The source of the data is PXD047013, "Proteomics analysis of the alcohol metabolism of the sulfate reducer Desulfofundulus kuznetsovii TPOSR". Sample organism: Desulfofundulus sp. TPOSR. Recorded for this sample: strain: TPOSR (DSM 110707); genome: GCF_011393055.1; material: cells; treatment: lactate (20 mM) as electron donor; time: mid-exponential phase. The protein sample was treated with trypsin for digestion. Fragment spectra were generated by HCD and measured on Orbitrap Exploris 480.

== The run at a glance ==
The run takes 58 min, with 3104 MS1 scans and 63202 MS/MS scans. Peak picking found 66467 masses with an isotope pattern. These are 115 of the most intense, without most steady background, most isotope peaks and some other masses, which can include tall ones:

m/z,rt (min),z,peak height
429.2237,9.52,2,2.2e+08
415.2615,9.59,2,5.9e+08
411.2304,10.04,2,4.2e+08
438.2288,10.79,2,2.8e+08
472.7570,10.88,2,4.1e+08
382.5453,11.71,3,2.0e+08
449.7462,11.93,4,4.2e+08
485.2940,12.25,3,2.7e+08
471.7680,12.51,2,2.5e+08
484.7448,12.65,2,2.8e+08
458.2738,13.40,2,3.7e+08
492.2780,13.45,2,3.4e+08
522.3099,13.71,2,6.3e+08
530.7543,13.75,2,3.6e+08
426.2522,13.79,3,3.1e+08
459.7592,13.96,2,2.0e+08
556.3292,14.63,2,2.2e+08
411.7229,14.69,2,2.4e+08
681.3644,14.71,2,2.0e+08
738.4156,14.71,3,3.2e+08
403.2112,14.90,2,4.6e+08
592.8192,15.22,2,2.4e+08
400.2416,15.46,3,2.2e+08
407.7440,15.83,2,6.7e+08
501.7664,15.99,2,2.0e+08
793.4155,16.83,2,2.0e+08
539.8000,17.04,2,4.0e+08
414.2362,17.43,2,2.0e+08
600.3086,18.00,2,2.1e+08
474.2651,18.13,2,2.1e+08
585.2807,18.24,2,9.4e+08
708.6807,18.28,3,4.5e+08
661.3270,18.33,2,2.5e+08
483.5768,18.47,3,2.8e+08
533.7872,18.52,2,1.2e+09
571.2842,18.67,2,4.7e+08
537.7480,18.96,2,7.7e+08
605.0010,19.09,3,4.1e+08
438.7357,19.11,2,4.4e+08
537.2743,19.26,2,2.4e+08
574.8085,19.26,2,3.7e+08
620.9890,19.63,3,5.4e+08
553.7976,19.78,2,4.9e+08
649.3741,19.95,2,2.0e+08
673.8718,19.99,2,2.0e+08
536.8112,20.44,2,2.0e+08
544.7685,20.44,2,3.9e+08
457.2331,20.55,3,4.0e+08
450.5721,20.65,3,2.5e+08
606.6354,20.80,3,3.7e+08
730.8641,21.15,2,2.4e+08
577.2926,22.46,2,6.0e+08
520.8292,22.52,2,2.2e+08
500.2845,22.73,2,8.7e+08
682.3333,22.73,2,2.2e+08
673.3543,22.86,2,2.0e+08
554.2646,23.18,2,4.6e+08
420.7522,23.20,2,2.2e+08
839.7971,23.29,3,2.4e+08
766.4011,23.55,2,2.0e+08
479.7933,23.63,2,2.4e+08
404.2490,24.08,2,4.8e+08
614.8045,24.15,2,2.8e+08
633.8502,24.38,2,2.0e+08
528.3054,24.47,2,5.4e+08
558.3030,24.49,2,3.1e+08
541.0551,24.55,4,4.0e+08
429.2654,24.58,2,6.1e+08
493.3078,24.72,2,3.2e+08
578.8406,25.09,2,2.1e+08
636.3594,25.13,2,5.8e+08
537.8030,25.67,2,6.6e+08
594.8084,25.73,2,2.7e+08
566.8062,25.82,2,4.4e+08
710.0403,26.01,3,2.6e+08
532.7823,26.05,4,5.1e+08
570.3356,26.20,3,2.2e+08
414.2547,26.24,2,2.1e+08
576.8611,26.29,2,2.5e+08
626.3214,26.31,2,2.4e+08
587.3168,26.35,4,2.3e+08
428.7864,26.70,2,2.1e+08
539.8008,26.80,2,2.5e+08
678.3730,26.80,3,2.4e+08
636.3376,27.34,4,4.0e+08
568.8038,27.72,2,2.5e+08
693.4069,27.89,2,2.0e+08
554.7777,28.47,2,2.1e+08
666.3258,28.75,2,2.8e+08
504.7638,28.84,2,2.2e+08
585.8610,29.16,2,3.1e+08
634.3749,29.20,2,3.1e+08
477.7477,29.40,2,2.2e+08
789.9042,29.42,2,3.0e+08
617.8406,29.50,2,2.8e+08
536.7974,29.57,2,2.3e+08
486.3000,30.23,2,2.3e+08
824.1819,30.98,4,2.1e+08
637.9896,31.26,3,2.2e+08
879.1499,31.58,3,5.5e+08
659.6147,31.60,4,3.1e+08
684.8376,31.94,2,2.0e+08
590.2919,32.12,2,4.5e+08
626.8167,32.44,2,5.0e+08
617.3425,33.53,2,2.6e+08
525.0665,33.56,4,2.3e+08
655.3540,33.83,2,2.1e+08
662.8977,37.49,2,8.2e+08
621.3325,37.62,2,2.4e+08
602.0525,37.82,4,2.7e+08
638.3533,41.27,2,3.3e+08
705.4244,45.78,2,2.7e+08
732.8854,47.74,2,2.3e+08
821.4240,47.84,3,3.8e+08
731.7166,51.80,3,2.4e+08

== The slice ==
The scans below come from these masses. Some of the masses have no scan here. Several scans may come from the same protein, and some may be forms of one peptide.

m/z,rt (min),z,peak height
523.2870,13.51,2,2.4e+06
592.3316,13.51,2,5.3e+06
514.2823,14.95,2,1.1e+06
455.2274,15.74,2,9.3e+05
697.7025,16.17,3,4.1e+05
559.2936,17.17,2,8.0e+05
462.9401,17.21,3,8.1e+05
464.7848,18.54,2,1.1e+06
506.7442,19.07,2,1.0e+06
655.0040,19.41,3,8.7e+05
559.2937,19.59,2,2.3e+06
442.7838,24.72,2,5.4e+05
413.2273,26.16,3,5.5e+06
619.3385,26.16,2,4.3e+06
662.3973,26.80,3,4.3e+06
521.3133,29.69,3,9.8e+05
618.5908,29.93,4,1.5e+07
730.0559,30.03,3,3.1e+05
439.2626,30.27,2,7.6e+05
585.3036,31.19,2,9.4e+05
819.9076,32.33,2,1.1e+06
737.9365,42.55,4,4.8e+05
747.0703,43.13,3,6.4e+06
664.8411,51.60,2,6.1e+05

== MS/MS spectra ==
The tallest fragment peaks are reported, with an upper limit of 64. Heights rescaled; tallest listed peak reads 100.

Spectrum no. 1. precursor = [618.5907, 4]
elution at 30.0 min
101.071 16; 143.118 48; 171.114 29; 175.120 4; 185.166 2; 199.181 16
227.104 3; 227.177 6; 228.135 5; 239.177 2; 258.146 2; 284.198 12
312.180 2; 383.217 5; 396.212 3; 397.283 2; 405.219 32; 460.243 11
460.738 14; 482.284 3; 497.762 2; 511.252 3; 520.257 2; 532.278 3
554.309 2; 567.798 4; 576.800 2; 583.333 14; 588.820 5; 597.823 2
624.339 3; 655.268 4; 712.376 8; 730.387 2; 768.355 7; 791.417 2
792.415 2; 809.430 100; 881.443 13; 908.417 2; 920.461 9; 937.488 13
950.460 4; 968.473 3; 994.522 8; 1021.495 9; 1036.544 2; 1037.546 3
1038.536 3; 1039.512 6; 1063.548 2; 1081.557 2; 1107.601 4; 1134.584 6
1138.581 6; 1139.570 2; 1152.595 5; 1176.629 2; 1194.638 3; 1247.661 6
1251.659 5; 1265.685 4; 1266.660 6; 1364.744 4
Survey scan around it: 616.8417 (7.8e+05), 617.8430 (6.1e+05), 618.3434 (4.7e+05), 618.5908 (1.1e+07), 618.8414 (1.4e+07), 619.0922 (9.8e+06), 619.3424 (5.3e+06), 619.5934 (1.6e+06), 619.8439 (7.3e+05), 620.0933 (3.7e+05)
Matched peaks:
y7	809.430
a2	143.118
y7++	405.219
b2	171.114
immonium Q	101.071
internal II-CO	199.181
y8-NH3++	460.738
y5	583.333
y8	937.488
b3	284.198
y8-H2O++	460.243
y8-NH3	920.461
y6	712.376
internal II	227.177
internal VQ	228.135
y3	383.217
y1	175.120
y10	1107.601
b13	1364.744
internal PE	227.104
y4	482.284
y11	1194.638
y7-H2O++	396.212
y7-H2O	791.417
y11++	597.823
b4	397.283
internal SAV	258.146
y2	312.180
Peptide: AVIITDSDHVILSAVQPETVAHR
Estimated confidence: near certain
Close rivals: n/a
Source protein: Putative regulatory protein SAMN02745219_00477 (SAMN02745219_00477, A0A1M6BQF0, Desulfofundulus thermosubterraneus)

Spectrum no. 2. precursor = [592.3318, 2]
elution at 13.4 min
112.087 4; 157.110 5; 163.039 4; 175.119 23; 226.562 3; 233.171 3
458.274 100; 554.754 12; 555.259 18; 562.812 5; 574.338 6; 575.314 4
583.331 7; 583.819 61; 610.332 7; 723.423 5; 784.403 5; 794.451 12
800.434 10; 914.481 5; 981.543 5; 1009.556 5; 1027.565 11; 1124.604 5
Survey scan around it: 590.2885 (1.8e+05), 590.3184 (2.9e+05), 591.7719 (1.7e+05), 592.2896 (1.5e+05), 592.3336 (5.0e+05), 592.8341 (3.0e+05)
Matched peaks:
parent-NH3++	583.819
y1	175.119
b7	794.451
y9	1027.565
y7	800.434
parent-H2O++	583.331
b5	610.332
y5	574.338
b9	1009.556
b6	723.423
y8	914.481
y1-H2O	157.110
immonium R-NH3	112.087
Peptide: RLNPEIASQR
Estimated confidence: near certain
Close rivals: n/a
Source protein: glutamate synthase (NADPH) (SAMN02745219_02639, A0A1M6JKX7, Desulfofundulus thermosubterraneus)

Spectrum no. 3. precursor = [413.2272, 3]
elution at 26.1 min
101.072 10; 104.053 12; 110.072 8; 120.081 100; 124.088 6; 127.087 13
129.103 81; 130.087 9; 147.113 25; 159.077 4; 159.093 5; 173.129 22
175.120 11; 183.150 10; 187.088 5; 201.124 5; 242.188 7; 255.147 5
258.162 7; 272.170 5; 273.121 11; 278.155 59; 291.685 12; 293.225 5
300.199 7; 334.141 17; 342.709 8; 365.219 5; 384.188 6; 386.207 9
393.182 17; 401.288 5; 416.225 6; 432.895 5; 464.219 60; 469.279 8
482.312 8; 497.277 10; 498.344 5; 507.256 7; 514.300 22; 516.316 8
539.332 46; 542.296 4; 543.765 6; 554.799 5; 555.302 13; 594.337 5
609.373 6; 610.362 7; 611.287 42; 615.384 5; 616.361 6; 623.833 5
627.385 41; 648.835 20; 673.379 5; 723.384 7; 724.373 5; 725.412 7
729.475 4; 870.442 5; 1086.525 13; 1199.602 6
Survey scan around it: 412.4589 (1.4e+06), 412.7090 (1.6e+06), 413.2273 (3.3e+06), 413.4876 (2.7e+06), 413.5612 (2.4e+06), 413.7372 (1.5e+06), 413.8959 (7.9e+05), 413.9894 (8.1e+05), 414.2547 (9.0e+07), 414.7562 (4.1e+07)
Matched peaks:
immonium F	120.081
y1-H2O	129.103
y4	464.219
y2	278.155
y5	611.287
b6	627.385
y1	147.113
b5	514.300
y3	393.182
internal FAD	334.141
immonium M	104.053
internal TGN	273.121
b5-NH3	497.277
y1-NH3	130.087
internal TGNL	386.207
b6-NH3	610.362
b2	242.188
b6-H2O	609.373
y6	724.373
internal TG	159.077
Peptide: LKTGNLFADMK
Estimated confidence: near certain
Close rivals: n/a
Source protein: Heterodisulfide reductase subunit C (SAMN02745219_00998, A0A1M6DTW5, Desulfofundulus thermosubterraneus)

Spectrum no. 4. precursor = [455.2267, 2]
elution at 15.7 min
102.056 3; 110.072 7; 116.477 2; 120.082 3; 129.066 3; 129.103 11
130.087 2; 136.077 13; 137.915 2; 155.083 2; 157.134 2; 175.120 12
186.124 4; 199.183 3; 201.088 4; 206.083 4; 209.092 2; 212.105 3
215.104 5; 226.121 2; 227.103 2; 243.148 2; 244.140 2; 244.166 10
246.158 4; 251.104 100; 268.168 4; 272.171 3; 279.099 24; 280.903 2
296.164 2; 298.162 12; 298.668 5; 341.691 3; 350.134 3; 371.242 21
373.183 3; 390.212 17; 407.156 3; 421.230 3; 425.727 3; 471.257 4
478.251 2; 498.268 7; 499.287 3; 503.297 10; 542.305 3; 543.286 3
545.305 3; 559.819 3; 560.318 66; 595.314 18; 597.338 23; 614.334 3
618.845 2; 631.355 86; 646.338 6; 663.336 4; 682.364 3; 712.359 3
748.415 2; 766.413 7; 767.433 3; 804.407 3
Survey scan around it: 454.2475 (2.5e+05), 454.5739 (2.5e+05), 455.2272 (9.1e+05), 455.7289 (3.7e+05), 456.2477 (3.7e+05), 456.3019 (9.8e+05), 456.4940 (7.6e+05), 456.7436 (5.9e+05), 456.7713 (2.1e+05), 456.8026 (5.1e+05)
Matched peaks:
a2	251.104
y6	631.355
y5	560.318
b2	279.099
y3	390.212
immonium Y	136.077
y1	175.120
y4	503.297
b3	350.134
internal AG	129.066
y6-NH3	614.334
y3-NH3	373.183
y5-H2O	542.305
y5-NH3	543.286
b4	407.156
y4-H2O++	243.148
Peptide: DYAGLSQR
Estimated confidence: near certain
Close rivals: n/a
Source protein: NADH-quinone oxidoreductase subunit N (nuoN, A0A6N7IRS7, Desulfofundulus thermobenzoicus)

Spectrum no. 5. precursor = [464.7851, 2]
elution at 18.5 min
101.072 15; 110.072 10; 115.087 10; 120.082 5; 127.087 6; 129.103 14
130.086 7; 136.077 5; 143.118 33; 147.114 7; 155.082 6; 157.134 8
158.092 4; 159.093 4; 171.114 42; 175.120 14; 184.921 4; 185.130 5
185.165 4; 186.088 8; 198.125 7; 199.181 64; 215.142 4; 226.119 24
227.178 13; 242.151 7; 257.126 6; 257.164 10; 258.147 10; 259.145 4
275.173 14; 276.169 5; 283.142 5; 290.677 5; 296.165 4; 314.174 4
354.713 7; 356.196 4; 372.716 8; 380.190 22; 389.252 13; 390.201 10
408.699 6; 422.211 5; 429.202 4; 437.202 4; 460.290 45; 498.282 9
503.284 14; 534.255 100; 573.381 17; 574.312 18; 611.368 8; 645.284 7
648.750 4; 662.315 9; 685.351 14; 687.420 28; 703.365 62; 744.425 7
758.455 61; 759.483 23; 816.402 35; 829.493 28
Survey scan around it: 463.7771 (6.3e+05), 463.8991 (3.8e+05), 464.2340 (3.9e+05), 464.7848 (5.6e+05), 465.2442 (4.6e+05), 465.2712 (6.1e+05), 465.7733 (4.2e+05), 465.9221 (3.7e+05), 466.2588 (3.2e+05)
Matched peaks:
y7	758.455
y4	460.290
b2	171.114
a2	143.118
y6	687.420
y8	829.493
y5	573.381
y1	175.120
y3	389.252
b3	242.151
internal AAN	257.126
y2	276.169
b4	356.196
y1-NH3	158.092
y2-NH3	259.145
Peptide: VAANIALTR
Estimated confidence: near certain
Close rivals: n/a
Source protein: glutamate synthase (NADPH) (SAMN02745219_02639, A0A1M6JKX7, Desulfofundulus thermosubterraneus)

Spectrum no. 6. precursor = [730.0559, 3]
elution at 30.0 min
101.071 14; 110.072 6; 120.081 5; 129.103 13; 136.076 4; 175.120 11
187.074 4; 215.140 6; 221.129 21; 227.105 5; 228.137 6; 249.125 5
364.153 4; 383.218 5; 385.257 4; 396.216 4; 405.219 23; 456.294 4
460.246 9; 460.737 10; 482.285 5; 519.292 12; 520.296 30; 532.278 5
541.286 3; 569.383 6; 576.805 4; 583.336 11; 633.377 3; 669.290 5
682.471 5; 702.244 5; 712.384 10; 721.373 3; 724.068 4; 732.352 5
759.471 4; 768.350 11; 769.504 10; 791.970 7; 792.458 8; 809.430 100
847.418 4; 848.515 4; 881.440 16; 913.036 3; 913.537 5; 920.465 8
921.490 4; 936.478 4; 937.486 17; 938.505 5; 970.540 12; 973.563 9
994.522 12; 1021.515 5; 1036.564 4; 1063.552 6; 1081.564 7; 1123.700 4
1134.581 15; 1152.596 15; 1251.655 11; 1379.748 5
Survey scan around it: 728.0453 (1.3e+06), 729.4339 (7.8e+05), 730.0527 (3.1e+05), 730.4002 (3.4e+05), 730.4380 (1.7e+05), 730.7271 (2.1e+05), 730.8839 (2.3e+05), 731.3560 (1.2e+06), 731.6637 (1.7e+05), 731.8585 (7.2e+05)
Relative to scan 1, this peptide measures about 283.19 Da lighter. Shared peaks include scan 1's y1, y3, y4, y5, y6, y7, y7++ and y8. Moved by the same mass: scan 1's b13 to 1081.564 (b10 here).
Matched peaks:
y7	809.430
y7++	405.219
y8	937.486
b8	881.440
b11-H2O	1134.581
b11	1152.596
immonium Q	101.071
b9	994.522
y5	583.336
b12	1251.655
y1	175.120
b7	768.350
y8-NH3++	460.737
y6	712.384
y8-H2O++	460.246
y8-NH3	920.465
b10	1081.564
b10-H2O	1063.552
immonium H	110.072
b2	215.140
internal VQ	228.137
y3	383.218
y4	482.285
b10-H2O++	532.278
internal PE	227.105
b13	1379.748
b6	669.290
y17-NH3++	921.490
y7-H2O++	396.216
b11++	576.805
y9	1036.564
b10++	541.286
Peptide: ITDSDHVILSAVQPETVAHR
Estimated confidence: near certain
Close rivals: n/a
Source protein: Putative regulatory protein SAMN02745219_00477 (SAMN02745219_00477, A0A1M6BQF0, Desulfofundulus thermosubterraneus)

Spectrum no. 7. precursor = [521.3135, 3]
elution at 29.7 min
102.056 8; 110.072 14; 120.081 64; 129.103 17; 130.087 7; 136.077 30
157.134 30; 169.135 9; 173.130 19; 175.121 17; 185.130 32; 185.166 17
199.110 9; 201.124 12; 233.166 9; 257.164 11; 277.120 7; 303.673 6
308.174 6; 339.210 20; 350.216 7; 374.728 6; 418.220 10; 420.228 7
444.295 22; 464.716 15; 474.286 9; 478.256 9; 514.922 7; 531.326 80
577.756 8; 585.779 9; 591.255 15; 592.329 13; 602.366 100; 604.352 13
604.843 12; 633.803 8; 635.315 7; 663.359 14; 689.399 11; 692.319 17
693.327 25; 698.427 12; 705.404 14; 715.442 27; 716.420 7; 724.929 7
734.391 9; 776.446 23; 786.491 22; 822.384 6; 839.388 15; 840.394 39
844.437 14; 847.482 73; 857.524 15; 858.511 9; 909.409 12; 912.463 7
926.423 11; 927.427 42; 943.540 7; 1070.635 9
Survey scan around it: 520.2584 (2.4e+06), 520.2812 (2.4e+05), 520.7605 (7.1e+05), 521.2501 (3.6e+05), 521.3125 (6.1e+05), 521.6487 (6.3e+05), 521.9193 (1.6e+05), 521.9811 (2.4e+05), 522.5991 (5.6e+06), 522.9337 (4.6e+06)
Matched peaks:
y6	602.366
y5	531.326
b9	847.482
b2	185.130
a2	157.134
y7	715.442
b8	776.446
y4	444.295
y8	786.491
y1	175.121
y9	857.524
b7	705.404
immonium H	110.072
y12++	604.352
y7-NH3	698.427
y2-NH3	257.164
y14++	689.399
b5-H2O	474.286
y11	1070.635
y15++	724.929
y15-NH3++	716.420
b10-NH3	943.540
internal AVH	308.174
b6++	303.673
Peptide: IAAVHNVAAIASGIVR
Estimated confidence: near certain
Close rivals: n/a
Source protein: glutamate synthase (NADPH) (SAMN02745219_02639, A0A1M6JKX7, Desulfofundulus thermosubterraneus)

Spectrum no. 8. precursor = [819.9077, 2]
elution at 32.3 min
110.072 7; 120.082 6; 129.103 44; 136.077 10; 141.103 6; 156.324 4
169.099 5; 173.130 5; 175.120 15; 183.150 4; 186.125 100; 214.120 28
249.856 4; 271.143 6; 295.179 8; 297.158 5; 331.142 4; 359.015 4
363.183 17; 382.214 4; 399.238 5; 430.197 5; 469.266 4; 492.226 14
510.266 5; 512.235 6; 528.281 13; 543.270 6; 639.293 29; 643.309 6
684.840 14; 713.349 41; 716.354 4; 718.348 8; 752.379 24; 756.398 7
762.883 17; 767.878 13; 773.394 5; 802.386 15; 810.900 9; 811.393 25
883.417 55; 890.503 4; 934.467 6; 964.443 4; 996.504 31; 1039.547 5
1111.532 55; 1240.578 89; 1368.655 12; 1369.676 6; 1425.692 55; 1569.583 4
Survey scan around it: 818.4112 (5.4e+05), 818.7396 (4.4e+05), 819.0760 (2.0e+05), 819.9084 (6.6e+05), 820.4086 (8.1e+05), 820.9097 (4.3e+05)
Matched peaks:
a2	186.125
y10	1240.578
y7	883.417
y9	1111.532
y12	1425.692
y12++	713.349
y8	996.504
y5	639.293
b2	214.120
parent-NH3++	811.393
y6	752.379
y3	363.183
y13++	762.883
y1	175.120
y4	492.226
y11++	684.840
b5	528.281
parent-H2O++	810.900
b7	756.398
b6	643.309
immonium F	120.082
b3	271.143
internal GKED	430.197
b5-H2O	510.266
b4	399.238
b4-NH3	382.214
Peptide: NVGKEDIMLFEGMR
Estimated confidence: near certain
Close rivals: n/a
Source protein: Acetoin utilization protein AcuA (SAMN02745219_02947, A0A1M6KQP6, Desulfofundulus thermosubterraneus)

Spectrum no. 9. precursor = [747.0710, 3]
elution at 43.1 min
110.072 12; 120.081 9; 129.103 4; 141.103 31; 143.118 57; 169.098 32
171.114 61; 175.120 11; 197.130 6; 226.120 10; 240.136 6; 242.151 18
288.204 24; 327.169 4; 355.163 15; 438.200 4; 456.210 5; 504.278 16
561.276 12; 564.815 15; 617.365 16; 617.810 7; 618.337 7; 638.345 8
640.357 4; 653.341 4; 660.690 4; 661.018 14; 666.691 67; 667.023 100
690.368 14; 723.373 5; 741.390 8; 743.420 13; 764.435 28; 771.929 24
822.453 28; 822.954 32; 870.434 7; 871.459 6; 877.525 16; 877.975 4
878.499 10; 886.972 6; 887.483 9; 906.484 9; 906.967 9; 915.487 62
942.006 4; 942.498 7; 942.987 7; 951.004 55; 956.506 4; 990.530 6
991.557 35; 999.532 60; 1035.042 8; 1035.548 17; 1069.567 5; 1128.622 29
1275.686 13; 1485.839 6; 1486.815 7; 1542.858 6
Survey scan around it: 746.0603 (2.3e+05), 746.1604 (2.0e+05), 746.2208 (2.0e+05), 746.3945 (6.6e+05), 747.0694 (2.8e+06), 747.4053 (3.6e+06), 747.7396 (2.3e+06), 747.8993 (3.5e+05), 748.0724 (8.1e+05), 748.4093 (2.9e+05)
Matched peaks:
y18+++ isotope	667.023
y18+++	666.691
y16++	915.487
b2	171.114
y18++	999.532
a2	143.118
y17++	951.004
y8	991.557
internal AP	169.098
y14++ isotope	822.954
internal AP-CO	141.103
y9	1128.622
y14++	822.453
y6	764.435
y13++	771.929
y2	288.204
b3	242.151
y19++ isotope	1035.548
y7	877.525
y5	617.365
y4	504.278
y9++	564.815
internal PAGE	355.163
y19+++	690.368
y12++	743.420
y10	1275.686
immonium H	110.072
y1	175.120
internal PAG	226.120
y16-H2O++	906.484
y16-NH3++	906.967
immonium F	120.081
y10++	638.345
y19++	1035.042
parent-NH3+++	741.390
y17-NH3++	942.498
internal APA	240.136
y13	1542.858
y15++	886.972
y12	1485.839
y18-H2O++	990.530
internal PAGET	456.210
y15-H2O++	877.975
y17-H2O++	942.006
Peptide: GIAPAGETGPLFHNLFLSEIR
Estimated confidence: near certain
Close rivals: n/a
Source protein: Heterodisulfide reductase subunit C (SAMN02745219_00998, A0A1M6DTW5, Desulfofundulus thermosubterraneus)

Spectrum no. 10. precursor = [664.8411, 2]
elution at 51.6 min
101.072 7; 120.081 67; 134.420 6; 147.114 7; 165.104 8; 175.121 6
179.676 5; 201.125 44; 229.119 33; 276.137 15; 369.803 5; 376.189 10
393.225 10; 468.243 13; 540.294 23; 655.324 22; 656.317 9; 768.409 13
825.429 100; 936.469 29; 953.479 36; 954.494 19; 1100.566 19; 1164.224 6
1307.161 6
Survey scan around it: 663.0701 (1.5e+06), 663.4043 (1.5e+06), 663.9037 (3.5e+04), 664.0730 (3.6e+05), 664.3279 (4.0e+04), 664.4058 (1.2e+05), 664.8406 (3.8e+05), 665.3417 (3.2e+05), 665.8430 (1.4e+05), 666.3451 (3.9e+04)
Matched peaks:
y7	825.429
immonium F	120.081
a2	201.125
y8	953.479
b2	229.119
y8-NH3	936.469
y4	540.294
y5	655.324
y9	1100.566
internal FQ	276.137
y6	768.409
y8-H2O++	468.243
b3	376.189
y3	393.225
parent-NH3++	656.317
immonium Q	101.072
y1	175.121
Peptide: DLFQGLDFFAR
Estimated confidence: near certain
Close rivals: n/a
Source protein: Tyrosine recombinase XerC (xerC, A0A1M6EY37, Desulfofundulus thermosubterraneus)

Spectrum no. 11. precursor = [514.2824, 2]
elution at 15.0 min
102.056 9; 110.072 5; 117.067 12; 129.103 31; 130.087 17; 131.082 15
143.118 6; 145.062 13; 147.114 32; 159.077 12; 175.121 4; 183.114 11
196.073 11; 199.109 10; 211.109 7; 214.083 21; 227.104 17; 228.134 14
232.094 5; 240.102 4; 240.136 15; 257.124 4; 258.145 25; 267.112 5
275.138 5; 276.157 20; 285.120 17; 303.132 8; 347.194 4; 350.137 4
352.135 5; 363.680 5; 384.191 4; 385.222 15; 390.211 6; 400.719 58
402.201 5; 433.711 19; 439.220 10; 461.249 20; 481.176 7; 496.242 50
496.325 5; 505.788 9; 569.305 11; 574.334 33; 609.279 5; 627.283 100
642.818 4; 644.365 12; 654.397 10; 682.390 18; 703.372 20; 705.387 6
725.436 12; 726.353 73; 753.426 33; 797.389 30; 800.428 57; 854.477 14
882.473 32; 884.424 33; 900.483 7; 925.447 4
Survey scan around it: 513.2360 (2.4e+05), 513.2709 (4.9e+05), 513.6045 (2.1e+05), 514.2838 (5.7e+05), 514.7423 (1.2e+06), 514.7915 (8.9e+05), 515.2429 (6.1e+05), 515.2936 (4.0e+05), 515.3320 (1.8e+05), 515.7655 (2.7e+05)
Compared with scan 2, this peptide measures about 156.10 Da lighter. Recurring here: that scan's y1, y5 and y7.
Matched peaks:
y7++	400.719
y7	800.428
y5	574.334
y6	703.372
y4	461.249
b2	228.134
immonium E	102.056
b2-NH3	211.109
y3	390.211
y1	175.121
Peptide: LNPEIASQR
Estimated confidence: near certain
Close rivals: n/a
Source protein: glutamate synthase (NADPH) (SAMN02745219_02639, A0A1M6JKX7, Desulfofundulus thermosubterraneus)
Probably co-isolated: GSSAVMGYEK, 2+, precursor 514.74. Ions: b2 145.062, y1 147.114, b3 232.094, y2 276.157, b4 303.132, b5 402.201, y3 439.220, y4 496.242, y5 627.283, y6 726.353, y7 797.389, y8 884.424

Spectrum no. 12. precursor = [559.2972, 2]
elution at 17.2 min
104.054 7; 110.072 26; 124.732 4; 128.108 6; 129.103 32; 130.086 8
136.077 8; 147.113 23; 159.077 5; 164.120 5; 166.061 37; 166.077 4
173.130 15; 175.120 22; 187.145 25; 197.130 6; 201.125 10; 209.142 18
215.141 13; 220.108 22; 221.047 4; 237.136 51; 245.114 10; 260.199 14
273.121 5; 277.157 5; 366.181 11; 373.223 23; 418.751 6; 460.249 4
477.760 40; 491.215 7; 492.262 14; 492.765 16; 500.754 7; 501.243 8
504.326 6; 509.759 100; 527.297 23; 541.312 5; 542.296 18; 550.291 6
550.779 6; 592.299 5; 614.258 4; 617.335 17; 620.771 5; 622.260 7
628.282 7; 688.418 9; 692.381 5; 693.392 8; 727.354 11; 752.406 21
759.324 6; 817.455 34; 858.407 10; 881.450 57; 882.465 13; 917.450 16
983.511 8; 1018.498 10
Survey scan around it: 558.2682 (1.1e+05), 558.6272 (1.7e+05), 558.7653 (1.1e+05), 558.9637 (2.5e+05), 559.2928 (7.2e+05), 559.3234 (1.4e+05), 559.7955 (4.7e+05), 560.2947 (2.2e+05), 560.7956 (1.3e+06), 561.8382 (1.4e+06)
Matched peaks:
y8++	509.759
y7	881.450
b2	237.136
y8-CH4SO++	477.760
y7-CH4SO	817.455
y1-H2O	129.103
immonium H	110.072
parent-CH4SO++	527.297
y1	147.113
y6	752.406
a2	209.142
y2	260.199
b3	366.181
b6	727.354
y8	1018.498
y1-NH3	130.086
y8-NH3++	501.243
immonium M	104.054
y8-H2O++	500.754
y4	504.326
parent-H2O++	550.291
parent-NH3++	550.779
b5	614.258
Peptide: VHETM(+15.99)LMLK
Estimated confidence: very likely
Close rivals: n/a
Source protein: Heterodisulfide reductase subunit C (SAMN02745219_00998, A0A1M6DTW5, Desulfofundulus thermosubterraneus)

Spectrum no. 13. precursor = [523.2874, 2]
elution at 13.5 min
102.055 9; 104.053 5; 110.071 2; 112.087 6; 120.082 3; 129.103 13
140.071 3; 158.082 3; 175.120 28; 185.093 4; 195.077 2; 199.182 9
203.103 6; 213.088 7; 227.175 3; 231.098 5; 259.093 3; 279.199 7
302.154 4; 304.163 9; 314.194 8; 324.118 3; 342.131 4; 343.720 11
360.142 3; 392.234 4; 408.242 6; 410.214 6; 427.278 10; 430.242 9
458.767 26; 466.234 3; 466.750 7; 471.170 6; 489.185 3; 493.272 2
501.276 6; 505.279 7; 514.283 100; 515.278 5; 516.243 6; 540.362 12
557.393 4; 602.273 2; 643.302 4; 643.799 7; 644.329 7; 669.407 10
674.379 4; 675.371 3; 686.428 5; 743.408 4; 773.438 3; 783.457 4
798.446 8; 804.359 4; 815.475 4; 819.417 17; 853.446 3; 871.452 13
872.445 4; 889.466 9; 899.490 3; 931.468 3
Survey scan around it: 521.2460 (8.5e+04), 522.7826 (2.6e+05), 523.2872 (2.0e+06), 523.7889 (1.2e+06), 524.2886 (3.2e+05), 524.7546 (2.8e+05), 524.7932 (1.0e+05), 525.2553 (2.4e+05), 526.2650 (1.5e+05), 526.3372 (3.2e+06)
Matched peaks:
parent-H2O++	514.283
y1	175.120
y7++	458.767
b7	871.452
y4-NH3	540.362
y5++	343.720
y5-NH3	669.407
y3-NH3	427.278
internal LI-CO	199.182
a1	102.055
y6-NH3	798.446
y2-NH3	314.194
y4++	279.199
b2-H2O	213.088
y6++	408.242
b4-H2O	471.170
immonium R-NH3	112.087
a2	203.103
b2	231.098
y5	686.428
y4	557.393
b3-H2O	342.131
y6	815.475
b4	489.185
b3	360.142
internal EE	259.093
y7-NH3	899.490
internal LI	227.175
b7-H2O	853.446
b5	602.273
Peptide: ETEELIRR
Estimated confidence: near certain
Close rivals: n/a
Source protein: Chromosome partitioning protein, ParB family (SAMN02745219_00801, A0A1M6D2E4, Desulfofundulus thermosubterraneus)

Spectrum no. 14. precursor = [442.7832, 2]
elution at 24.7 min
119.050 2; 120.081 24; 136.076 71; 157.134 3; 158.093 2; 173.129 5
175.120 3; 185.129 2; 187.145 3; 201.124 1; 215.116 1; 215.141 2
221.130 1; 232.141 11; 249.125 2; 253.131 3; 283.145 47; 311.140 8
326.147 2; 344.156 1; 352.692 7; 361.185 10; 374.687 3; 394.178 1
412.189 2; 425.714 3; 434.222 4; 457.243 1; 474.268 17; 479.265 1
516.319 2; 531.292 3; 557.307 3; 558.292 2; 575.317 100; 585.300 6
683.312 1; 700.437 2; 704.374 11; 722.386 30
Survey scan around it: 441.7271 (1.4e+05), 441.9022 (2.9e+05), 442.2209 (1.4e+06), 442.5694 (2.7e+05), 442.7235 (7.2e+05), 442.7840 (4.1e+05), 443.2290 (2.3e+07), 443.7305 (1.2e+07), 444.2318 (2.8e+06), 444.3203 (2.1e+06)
Matched peaks:
y1	175.120
a2	157.134
y6	700.437
b2	185.129
y4	516.319
y1-NH3	158.093
Peptide: LAALDLIR
Estimated confidence: long shot
Close rivals: n/a
Source protein: SLH domain-containing protein (GFC01_14650, A0A6N7ITN2, Desulfofundulus thermobenzoicus), if the peptide is right
Probably co-isolated: YFTLEGR, 2+, precursor 443.23. Ions: y2 232.141, b2 311.140, y3 361.185, b3 412.189, y4 474.268, y5 575.317, y6 722.386

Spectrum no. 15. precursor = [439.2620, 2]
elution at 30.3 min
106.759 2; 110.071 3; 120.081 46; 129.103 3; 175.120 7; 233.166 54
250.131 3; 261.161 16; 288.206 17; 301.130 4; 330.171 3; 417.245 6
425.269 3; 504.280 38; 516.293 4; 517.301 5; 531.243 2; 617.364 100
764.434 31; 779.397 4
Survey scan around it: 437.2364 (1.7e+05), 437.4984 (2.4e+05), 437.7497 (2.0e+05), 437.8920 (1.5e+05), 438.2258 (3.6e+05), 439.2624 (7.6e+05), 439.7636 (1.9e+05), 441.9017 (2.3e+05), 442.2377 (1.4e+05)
Against scan 9, the neutral mass is about 1361.68 Da lighter. Recurring here: that scan's y1, y2, y4, y5 and y6.
Matched peaks:
y5	617.364
a2	233.166
immonium F	120.081
y4	504.280
y6	764.434
y2	288.206
b2	261.161
y1	175.120
y3	417.245
Peptide: LFLSEIR
Estimated confidence: near certain
Close rivals: n/a
Source protein: Heterodisulfide reductase subunit C (SAMN02745219_00998, A0A1M6DTW5, Desulfofundulus thermosubterraneus)

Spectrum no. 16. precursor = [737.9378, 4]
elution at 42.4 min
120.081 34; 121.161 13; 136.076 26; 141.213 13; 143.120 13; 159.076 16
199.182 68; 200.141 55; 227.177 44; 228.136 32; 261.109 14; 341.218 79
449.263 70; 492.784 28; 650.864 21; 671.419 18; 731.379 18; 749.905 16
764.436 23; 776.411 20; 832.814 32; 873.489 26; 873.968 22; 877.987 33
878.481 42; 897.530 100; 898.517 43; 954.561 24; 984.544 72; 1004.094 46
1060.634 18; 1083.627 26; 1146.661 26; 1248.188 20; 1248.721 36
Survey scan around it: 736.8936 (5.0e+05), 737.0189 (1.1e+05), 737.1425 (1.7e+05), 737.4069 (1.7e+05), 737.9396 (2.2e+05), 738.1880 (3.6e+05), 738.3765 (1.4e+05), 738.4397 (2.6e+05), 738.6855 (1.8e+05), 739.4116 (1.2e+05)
Matched peaks:
y8	897.530
b3	341.218
y9	984.544
y8++	449.263
a2	199.182
y3-NH3++	200.141
y19++	1004.094
b2	227.177
immonium F	120.081
internal IN	228.136
y9++	492.784
y10	1083.627
y18++	954.561
y22+++	764.436
y24++	1248.188
y6	671.419
y20++	1060.634
internal SA	159.076
Peptide: LINIGFGNIVSANRIVAIVSPESAPIKR
Estimated confidence: very likely
Close rivals: n/a
Source protein: Putative regulatory protein SAMN02745219_00477 (SAMN02745219_00477, A0A1M6BQF0, Desulfofundulus thermosubterraneus)

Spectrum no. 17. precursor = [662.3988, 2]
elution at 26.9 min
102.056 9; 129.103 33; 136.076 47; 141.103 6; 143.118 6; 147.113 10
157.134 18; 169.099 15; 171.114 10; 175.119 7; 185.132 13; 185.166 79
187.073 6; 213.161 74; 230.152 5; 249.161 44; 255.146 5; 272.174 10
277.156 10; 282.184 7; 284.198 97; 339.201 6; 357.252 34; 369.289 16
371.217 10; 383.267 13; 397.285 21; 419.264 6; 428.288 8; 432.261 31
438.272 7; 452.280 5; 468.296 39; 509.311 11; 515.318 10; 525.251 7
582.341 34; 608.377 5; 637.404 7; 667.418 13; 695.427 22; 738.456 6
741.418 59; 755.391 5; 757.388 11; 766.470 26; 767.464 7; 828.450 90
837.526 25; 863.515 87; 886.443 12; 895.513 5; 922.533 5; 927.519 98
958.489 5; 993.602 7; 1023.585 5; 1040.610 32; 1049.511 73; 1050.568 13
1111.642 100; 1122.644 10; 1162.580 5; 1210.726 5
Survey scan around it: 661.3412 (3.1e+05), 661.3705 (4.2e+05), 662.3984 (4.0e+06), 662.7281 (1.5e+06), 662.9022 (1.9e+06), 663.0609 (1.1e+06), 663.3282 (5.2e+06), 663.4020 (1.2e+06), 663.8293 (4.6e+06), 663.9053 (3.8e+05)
Matched peaks:
y11	1111.642
y9	927.519
b3	284.198
y8	828.450
a2	185.166
b2	213.161
y7	741.418
y3	357.252
y1-H2O	129.103
y10	1040.610
b4	397.285
a4	369.289
internal AP	169.099
internal VAIV	383.267
y1	147.113
y7++	371.217
internal VA	171.114
y5	515.318
immonium E	102.056
y4	428.288
internal API	282.184
internal AP-CO	141.103
internal VA-CO	143.118
y10-NH3	1023.585
y12	1210.726
Peptide: IVAIVSPESAPIK
Estimated confidence: near certain
Close rivals: n/a
Source protein: Putative regulatory protein SAMN02745219_00477 (SAMN02745219_00477, A0A1M6BQF0, Desulfofundulus thermosubterraneus)
Probably co-isolated: VTKPGLAVAVGEPAINPVPR, 3+, precursor 662.39. Ions: y1 175.119, y2 272.174, y4 468.296, y5 582.341, b7 667.418, y6 695.427, b9 837.526, y8 863.515

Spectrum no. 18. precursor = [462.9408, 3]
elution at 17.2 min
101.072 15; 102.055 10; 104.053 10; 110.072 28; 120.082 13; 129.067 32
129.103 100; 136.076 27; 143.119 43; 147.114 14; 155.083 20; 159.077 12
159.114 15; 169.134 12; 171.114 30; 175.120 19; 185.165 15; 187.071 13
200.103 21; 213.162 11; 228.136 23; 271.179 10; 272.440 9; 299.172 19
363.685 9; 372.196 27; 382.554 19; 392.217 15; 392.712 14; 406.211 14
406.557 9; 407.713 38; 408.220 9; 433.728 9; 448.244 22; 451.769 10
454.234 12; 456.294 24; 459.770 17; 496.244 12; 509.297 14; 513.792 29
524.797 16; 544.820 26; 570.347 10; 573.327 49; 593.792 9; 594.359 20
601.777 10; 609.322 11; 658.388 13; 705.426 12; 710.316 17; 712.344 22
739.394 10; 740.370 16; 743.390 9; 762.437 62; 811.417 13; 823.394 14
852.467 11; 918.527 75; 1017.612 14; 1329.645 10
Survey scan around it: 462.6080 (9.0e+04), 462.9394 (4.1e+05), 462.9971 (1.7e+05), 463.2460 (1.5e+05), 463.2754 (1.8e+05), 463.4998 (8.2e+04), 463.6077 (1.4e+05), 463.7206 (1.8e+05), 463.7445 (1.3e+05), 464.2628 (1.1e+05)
Matched peaks:
y1-H2O	129.103
y9	918.527
y7	762.437
b2	129.067
y11++	544.820
internal GAV	228.136
b3	200.103
y12++	594.359
b4	299.172
y9++	459.770
a2	101.072
y10++	509.297
y1	147.114
y10	1017.612
y14++	658.388
y6	705.426
immonium E	102.055
a4	271.179
Peptide: AGAVAVGVGSELTKK
Estimated confidence: near certain
Close rivals: n/a
Source protein: Bifunctional 4-hydroxy-2-oxoglutarate aldolase/2-dehydro-3-deoxy-phosphogluconate aldolase (eda, A0A6N7IW83, Desulfofundulus thermobenzoicus)

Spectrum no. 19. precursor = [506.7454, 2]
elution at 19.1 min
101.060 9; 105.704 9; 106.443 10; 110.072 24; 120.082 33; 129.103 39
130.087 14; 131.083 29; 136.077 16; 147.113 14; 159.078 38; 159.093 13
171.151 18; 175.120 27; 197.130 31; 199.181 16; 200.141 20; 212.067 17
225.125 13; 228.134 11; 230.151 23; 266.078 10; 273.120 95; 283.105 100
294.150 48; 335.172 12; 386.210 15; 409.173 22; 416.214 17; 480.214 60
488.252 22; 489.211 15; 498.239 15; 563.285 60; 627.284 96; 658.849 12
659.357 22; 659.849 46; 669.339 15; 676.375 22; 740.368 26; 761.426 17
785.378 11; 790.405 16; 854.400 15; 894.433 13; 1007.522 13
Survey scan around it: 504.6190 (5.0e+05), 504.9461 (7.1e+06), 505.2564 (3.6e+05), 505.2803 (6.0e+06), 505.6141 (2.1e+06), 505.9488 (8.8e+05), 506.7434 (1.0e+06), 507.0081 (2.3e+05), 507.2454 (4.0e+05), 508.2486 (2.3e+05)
Matched peaks:
y5	627.284
b3	273.120
y4	480.214
y5-CH4SO	563.285
y2	294.150
y1-H2O	129.103
b2	159.078
immonium F	120.082
a2	131.083
y6	740.368
y2-CH4SO	230.151
y3	409.173
internal NL-CO	200.141
y4-CH4SO	416.214
y7	854.400
b4	386.210
parent-NH3++	498.239
y1-NH3	130.087
y1	147.113
internal NL	228.134
Peptide: TGNLFADM(+15.99)K
Estimated confidence: near certain
Close rivals: n/a
Source protein: Heterodisulfide reductase subunit C (SAMN02745219_00998, A0A1M6DTW5, Desulfofundulus thermosubterraneus)

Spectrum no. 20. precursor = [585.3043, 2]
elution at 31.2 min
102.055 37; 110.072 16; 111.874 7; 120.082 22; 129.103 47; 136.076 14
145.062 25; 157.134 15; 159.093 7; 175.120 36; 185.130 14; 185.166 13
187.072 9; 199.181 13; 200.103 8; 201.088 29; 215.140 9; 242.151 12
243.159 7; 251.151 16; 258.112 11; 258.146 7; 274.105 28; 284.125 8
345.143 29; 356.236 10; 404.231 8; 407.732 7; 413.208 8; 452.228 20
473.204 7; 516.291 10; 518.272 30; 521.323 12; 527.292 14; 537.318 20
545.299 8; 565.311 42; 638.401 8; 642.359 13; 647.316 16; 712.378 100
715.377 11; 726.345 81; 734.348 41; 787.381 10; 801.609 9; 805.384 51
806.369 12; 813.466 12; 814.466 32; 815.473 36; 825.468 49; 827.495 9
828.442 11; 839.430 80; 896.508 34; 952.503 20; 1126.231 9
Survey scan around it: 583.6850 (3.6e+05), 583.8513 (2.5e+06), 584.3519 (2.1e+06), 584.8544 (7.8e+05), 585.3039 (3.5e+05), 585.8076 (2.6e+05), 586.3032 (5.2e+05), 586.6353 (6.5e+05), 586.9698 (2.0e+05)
Matched peaks:
y5	712.378
y6	825.468
y4	565.311
immonium E	102.055
y1	175.120
y7	896.508
b4	345.143
b3	274.105
b2	145.062
immonium F	120.082
y3	452.228
immonium Y	136.076
internal GEA	258.112
Peptide: SGEALFLNYR
Estimated confidence: near certain
Close rivals: n/a
Source protein: Tyrosine recombinase XerC (xerC, A0A1M6EY37, Desulfofundulus thermosubterraneus)

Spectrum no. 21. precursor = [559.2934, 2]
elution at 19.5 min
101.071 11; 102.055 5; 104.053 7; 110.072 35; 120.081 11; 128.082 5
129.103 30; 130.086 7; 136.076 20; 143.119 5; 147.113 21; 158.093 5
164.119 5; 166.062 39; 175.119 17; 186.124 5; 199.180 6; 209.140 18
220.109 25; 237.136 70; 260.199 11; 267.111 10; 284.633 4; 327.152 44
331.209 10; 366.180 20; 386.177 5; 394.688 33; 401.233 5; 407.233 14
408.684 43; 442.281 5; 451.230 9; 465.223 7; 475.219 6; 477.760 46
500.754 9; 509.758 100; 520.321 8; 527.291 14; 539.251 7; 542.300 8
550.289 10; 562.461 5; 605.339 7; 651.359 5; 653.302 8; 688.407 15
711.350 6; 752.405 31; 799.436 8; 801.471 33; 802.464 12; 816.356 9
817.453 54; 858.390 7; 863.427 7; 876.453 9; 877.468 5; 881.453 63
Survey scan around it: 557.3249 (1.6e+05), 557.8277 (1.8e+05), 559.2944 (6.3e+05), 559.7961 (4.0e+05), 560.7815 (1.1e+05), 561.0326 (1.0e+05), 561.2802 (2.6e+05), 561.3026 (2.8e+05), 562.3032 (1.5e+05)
Same precursor as scan 12, but 2 min later. A modification may sit on another residue here, which would move the fragments between the two sites. Shared peaks include scan 12's b2, b3, y1, y2, y6, y7 and y8++.
Matched peaks:
y8++	509.758
b2	237.136
y7	881.453
y7-CH4SO	817.453
y8-CH4SO++	477.760
immonium H	110.072
y6	752.405
y1-H2O	129.103
y1	147.113
b3	366.180
a2	209.140
y6-CH4SO	688.407
y3	407.233
parent-CH4SO++	527.291
y2	260.199
internal HE	267.111
parent-H2O++	550.289
y8-H2O++	500.754
y4	520.321
immonium M	104.053
b7	858.390
y1-NH3	130.086
y7-H2O	863.427
b6	711.350
y5	651.359
immonium E	102.055
Peptide: VHETMLM(+15.99)LK
Estimated confidence: near certain
Close rivals: n/a
Source protein: Heterodisulfide reductase subunit C (SAMN02745219_00998, A0A1M6DTW5, Desulfofundulus thermosubterraneus)

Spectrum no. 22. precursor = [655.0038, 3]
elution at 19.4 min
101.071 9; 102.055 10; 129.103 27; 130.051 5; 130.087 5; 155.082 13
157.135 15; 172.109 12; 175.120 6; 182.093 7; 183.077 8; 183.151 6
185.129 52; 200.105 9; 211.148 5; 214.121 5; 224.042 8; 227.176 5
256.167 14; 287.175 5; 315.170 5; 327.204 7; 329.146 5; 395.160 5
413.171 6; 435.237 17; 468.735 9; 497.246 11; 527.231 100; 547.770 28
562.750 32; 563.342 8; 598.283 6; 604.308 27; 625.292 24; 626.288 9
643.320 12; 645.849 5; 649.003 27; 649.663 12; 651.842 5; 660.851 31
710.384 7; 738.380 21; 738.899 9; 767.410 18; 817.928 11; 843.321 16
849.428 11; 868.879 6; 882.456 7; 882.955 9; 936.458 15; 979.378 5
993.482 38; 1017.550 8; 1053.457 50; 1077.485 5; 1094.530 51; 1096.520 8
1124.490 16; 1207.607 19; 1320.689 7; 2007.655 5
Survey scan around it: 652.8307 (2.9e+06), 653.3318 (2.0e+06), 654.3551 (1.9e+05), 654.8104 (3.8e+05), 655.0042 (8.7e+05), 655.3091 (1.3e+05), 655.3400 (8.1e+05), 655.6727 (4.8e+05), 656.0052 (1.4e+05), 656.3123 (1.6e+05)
Matched peaks:
y10	1094.530
y9	993.482
y12++	660.851
y10++	547.770
y11++	604.308
parent-H2O+++	649.003
b7-H2O	625.292
b8-H2O	738.380
y11	1207.607
y15++	767.410
y3	435.237
y8	936.458
a2	172.109
y9++	497.246
y16++	817.928
y7	849.428
immonium E	102.055
y14++	738.899
y8++	468.735
b2	200.105
y17++ isotope	882.955
b7-NH3	626.288
a1	101.071
b2-NH3	183.077
y4	563.342
y17++	882.456
b2-H2O	182.093
y12	1320.689
internal GGVI	327.204
y13++	710.384
b4-NH3	413.171
y1	175.120
internal TGGV	315.170
y12-H2O++	651.842
b3	329.146
internal IL	227.176
internal GGV	214.121
Peptide: QAETGGVILTGSGNDKPYR
Estimated confidence: near certain
Close rivals: n/a
Source protein: glutamate synthase (NADPH) (SAMN02745219_02639, A0A1M6JKX7, Desulfofundulus thermosubterraneus)

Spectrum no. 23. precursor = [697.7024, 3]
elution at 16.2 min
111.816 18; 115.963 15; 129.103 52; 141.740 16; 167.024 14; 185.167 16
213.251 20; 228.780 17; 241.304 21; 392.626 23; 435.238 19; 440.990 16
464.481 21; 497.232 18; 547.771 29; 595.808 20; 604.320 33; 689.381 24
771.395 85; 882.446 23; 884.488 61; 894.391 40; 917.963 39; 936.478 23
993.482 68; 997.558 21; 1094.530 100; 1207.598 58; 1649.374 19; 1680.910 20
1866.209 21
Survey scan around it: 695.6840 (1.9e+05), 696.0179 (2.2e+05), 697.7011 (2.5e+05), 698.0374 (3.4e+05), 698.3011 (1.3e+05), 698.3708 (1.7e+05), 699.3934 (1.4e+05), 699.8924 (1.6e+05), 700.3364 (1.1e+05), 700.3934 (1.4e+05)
Against scan 22, this peptide measures about 128.10 Da heavier. Recurring here: that scan's y3, y9, y10, y10++, y11 and y17++.
Matched peaks:
y10	1094.530
b8	771.395
y9	993.482
b9	884.488
y11	1207.598
y18++	917.963
y10++	547.771
y17++	882.446
b10	997.558
y3	435.238
y9++	497.232
Peptide: KQAETGGVILTGSGNDKPYR
Estimated confidence: very likely
Close rivals: n/a
Source protein: glutamate synthase (NADPH) (SAMN02745219_02639, A0A1M6JKX7, Desulfofundulus thermosubterraneus)

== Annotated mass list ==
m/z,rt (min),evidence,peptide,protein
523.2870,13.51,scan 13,ETEELIRR,"Chromosome partitioning protein, ParB family (A0A1M6D2E4)"
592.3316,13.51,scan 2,RLNPEIASQR,glutamate synthase (NADPH) (A0A1M6JKX7)
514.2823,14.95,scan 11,LNPEIASQR,glutamate synthase (NADPH) (A0A1M6JKX7)
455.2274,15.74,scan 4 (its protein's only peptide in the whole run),DYAGLSQR,nuoN (rests on one peptide)
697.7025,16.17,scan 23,KQAETGGVILTGSGNDKPYR,glutamate synthase (NADPH) (A0A1M6JKX7)
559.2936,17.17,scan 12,VHETM(+15.99)LMLK,Heterodisulfide reductase subunit C (A0A1M6DTW5)
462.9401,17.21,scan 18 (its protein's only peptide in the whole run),AGAVAVGVGSELTKK,eda (rests on one peptide)
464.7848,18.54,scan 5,VAANIALTR,glutamate synthase (NADPH) (A0A1M6JKX7)
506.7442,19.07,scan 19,TGNLFADM(+15.99)K,Heterodisulfide reductase subunit C (A0A1M6DTW5)
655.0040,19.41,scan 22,QAETGGVILTGSGNDKPYR,glutamate synthase (NADPH) (A0A1M6JKX7)
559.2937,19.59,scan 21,VHETMLM(+15.99)LK,Heterodisulfide reductase subunit C (A0A1M6DTW5)
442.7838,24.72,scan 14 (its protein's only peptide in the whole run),LAALDLIR (only a guess),"SLH domain-containing protein (A0A6N7ITN2), if the peptide is right (rests on one peptide)"
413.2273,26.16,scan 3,LKTGNLFADMK,Heterodisulfide reductase subunit C (A0A1M6DTW5)
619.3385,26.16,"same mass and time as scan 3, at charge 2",LKTGNLFADMK,Heterodisulfide reductase subunit C (A0A1M6DTW5)
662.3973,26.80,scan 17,IVAIVSPESAPIK,Putative regulatory protein SAMN02745219_00477 (A0A1M6BQF0)
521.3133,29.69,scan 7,IAAVHNVAAIASGIVR,glutamate synthase (NADPH) (A0A1M6JKX7)
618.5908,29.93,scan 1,AVIITDSDHVILSAVQPETVAHR,Putative regulatory protein SAMN02745219_00477 (A0A1M6BQF0)
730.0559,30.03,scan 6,ITDSDHVILSAVQPETVAHR,Putative regulatory protein SAMN02745219_00477 (A0A1M6BQF0)
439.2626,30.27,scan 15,LFLSEIR,Heterodisulfide reductase subunit C (A0A1M6DTW5)
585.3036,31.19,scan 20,SGEALFLNYR,xerC
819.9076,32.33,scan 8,NVGKEDIMLFEGMR,Acetoin utilization protein AcuA (A0A1M6KQP6)
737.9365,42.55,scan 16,LINIGFGNIVSANRIVAIVSPESAPIKR,Putative regulatory protein SAMN02745219_00477 (A0A1M6BQF0)
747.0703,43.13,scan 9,GIAPAGETGPLFHNLFLSEIR,Heterodisulfide reductase subunit C (A0A1M6DTW5)
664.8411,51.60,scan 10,DLFQGLDFFAR,xerC

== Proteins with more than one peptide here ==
- Scans 1, 6, 16 and 17: 4 peptides of Putative regulatory protein SAMN02745219_00477 (SAMN02745219_00477, A0A1M6BQF0, Desulfofundulus thermosubterraneus). These scans cover residues 5-32 and 54-76 of its 93 residues.
- Scans 2, 5, 7, 11, 22 and 23: 6 peptides of glutamate synthase (NADPH) (SAMN02745219_02639, A0A1M6JKX7, Desulfofundulus thermosubterraneus). These scans cover residues 89-108, 262-270, 314-329 and 441-450 of its 504 residues.
- Scans 3, 9, 12, 15, 19 and 21: 5 peptides of Heterodisulfide reductase subunit C (SAMN02745219_00998, A0A1M6DTW5, Desulfofundulus thermosubterraneus). These scans cover residues 109-129, 134-142 and 145-155 of its 189 residues.
- Scans 10 and 20: 2 peptides of Tyrosine recombinase XerC (xerC, A0A1M6EY37, Desulfofundulus thermosubterraneus). These scans cover residues 29-39 and 208-217 of its 300 residues.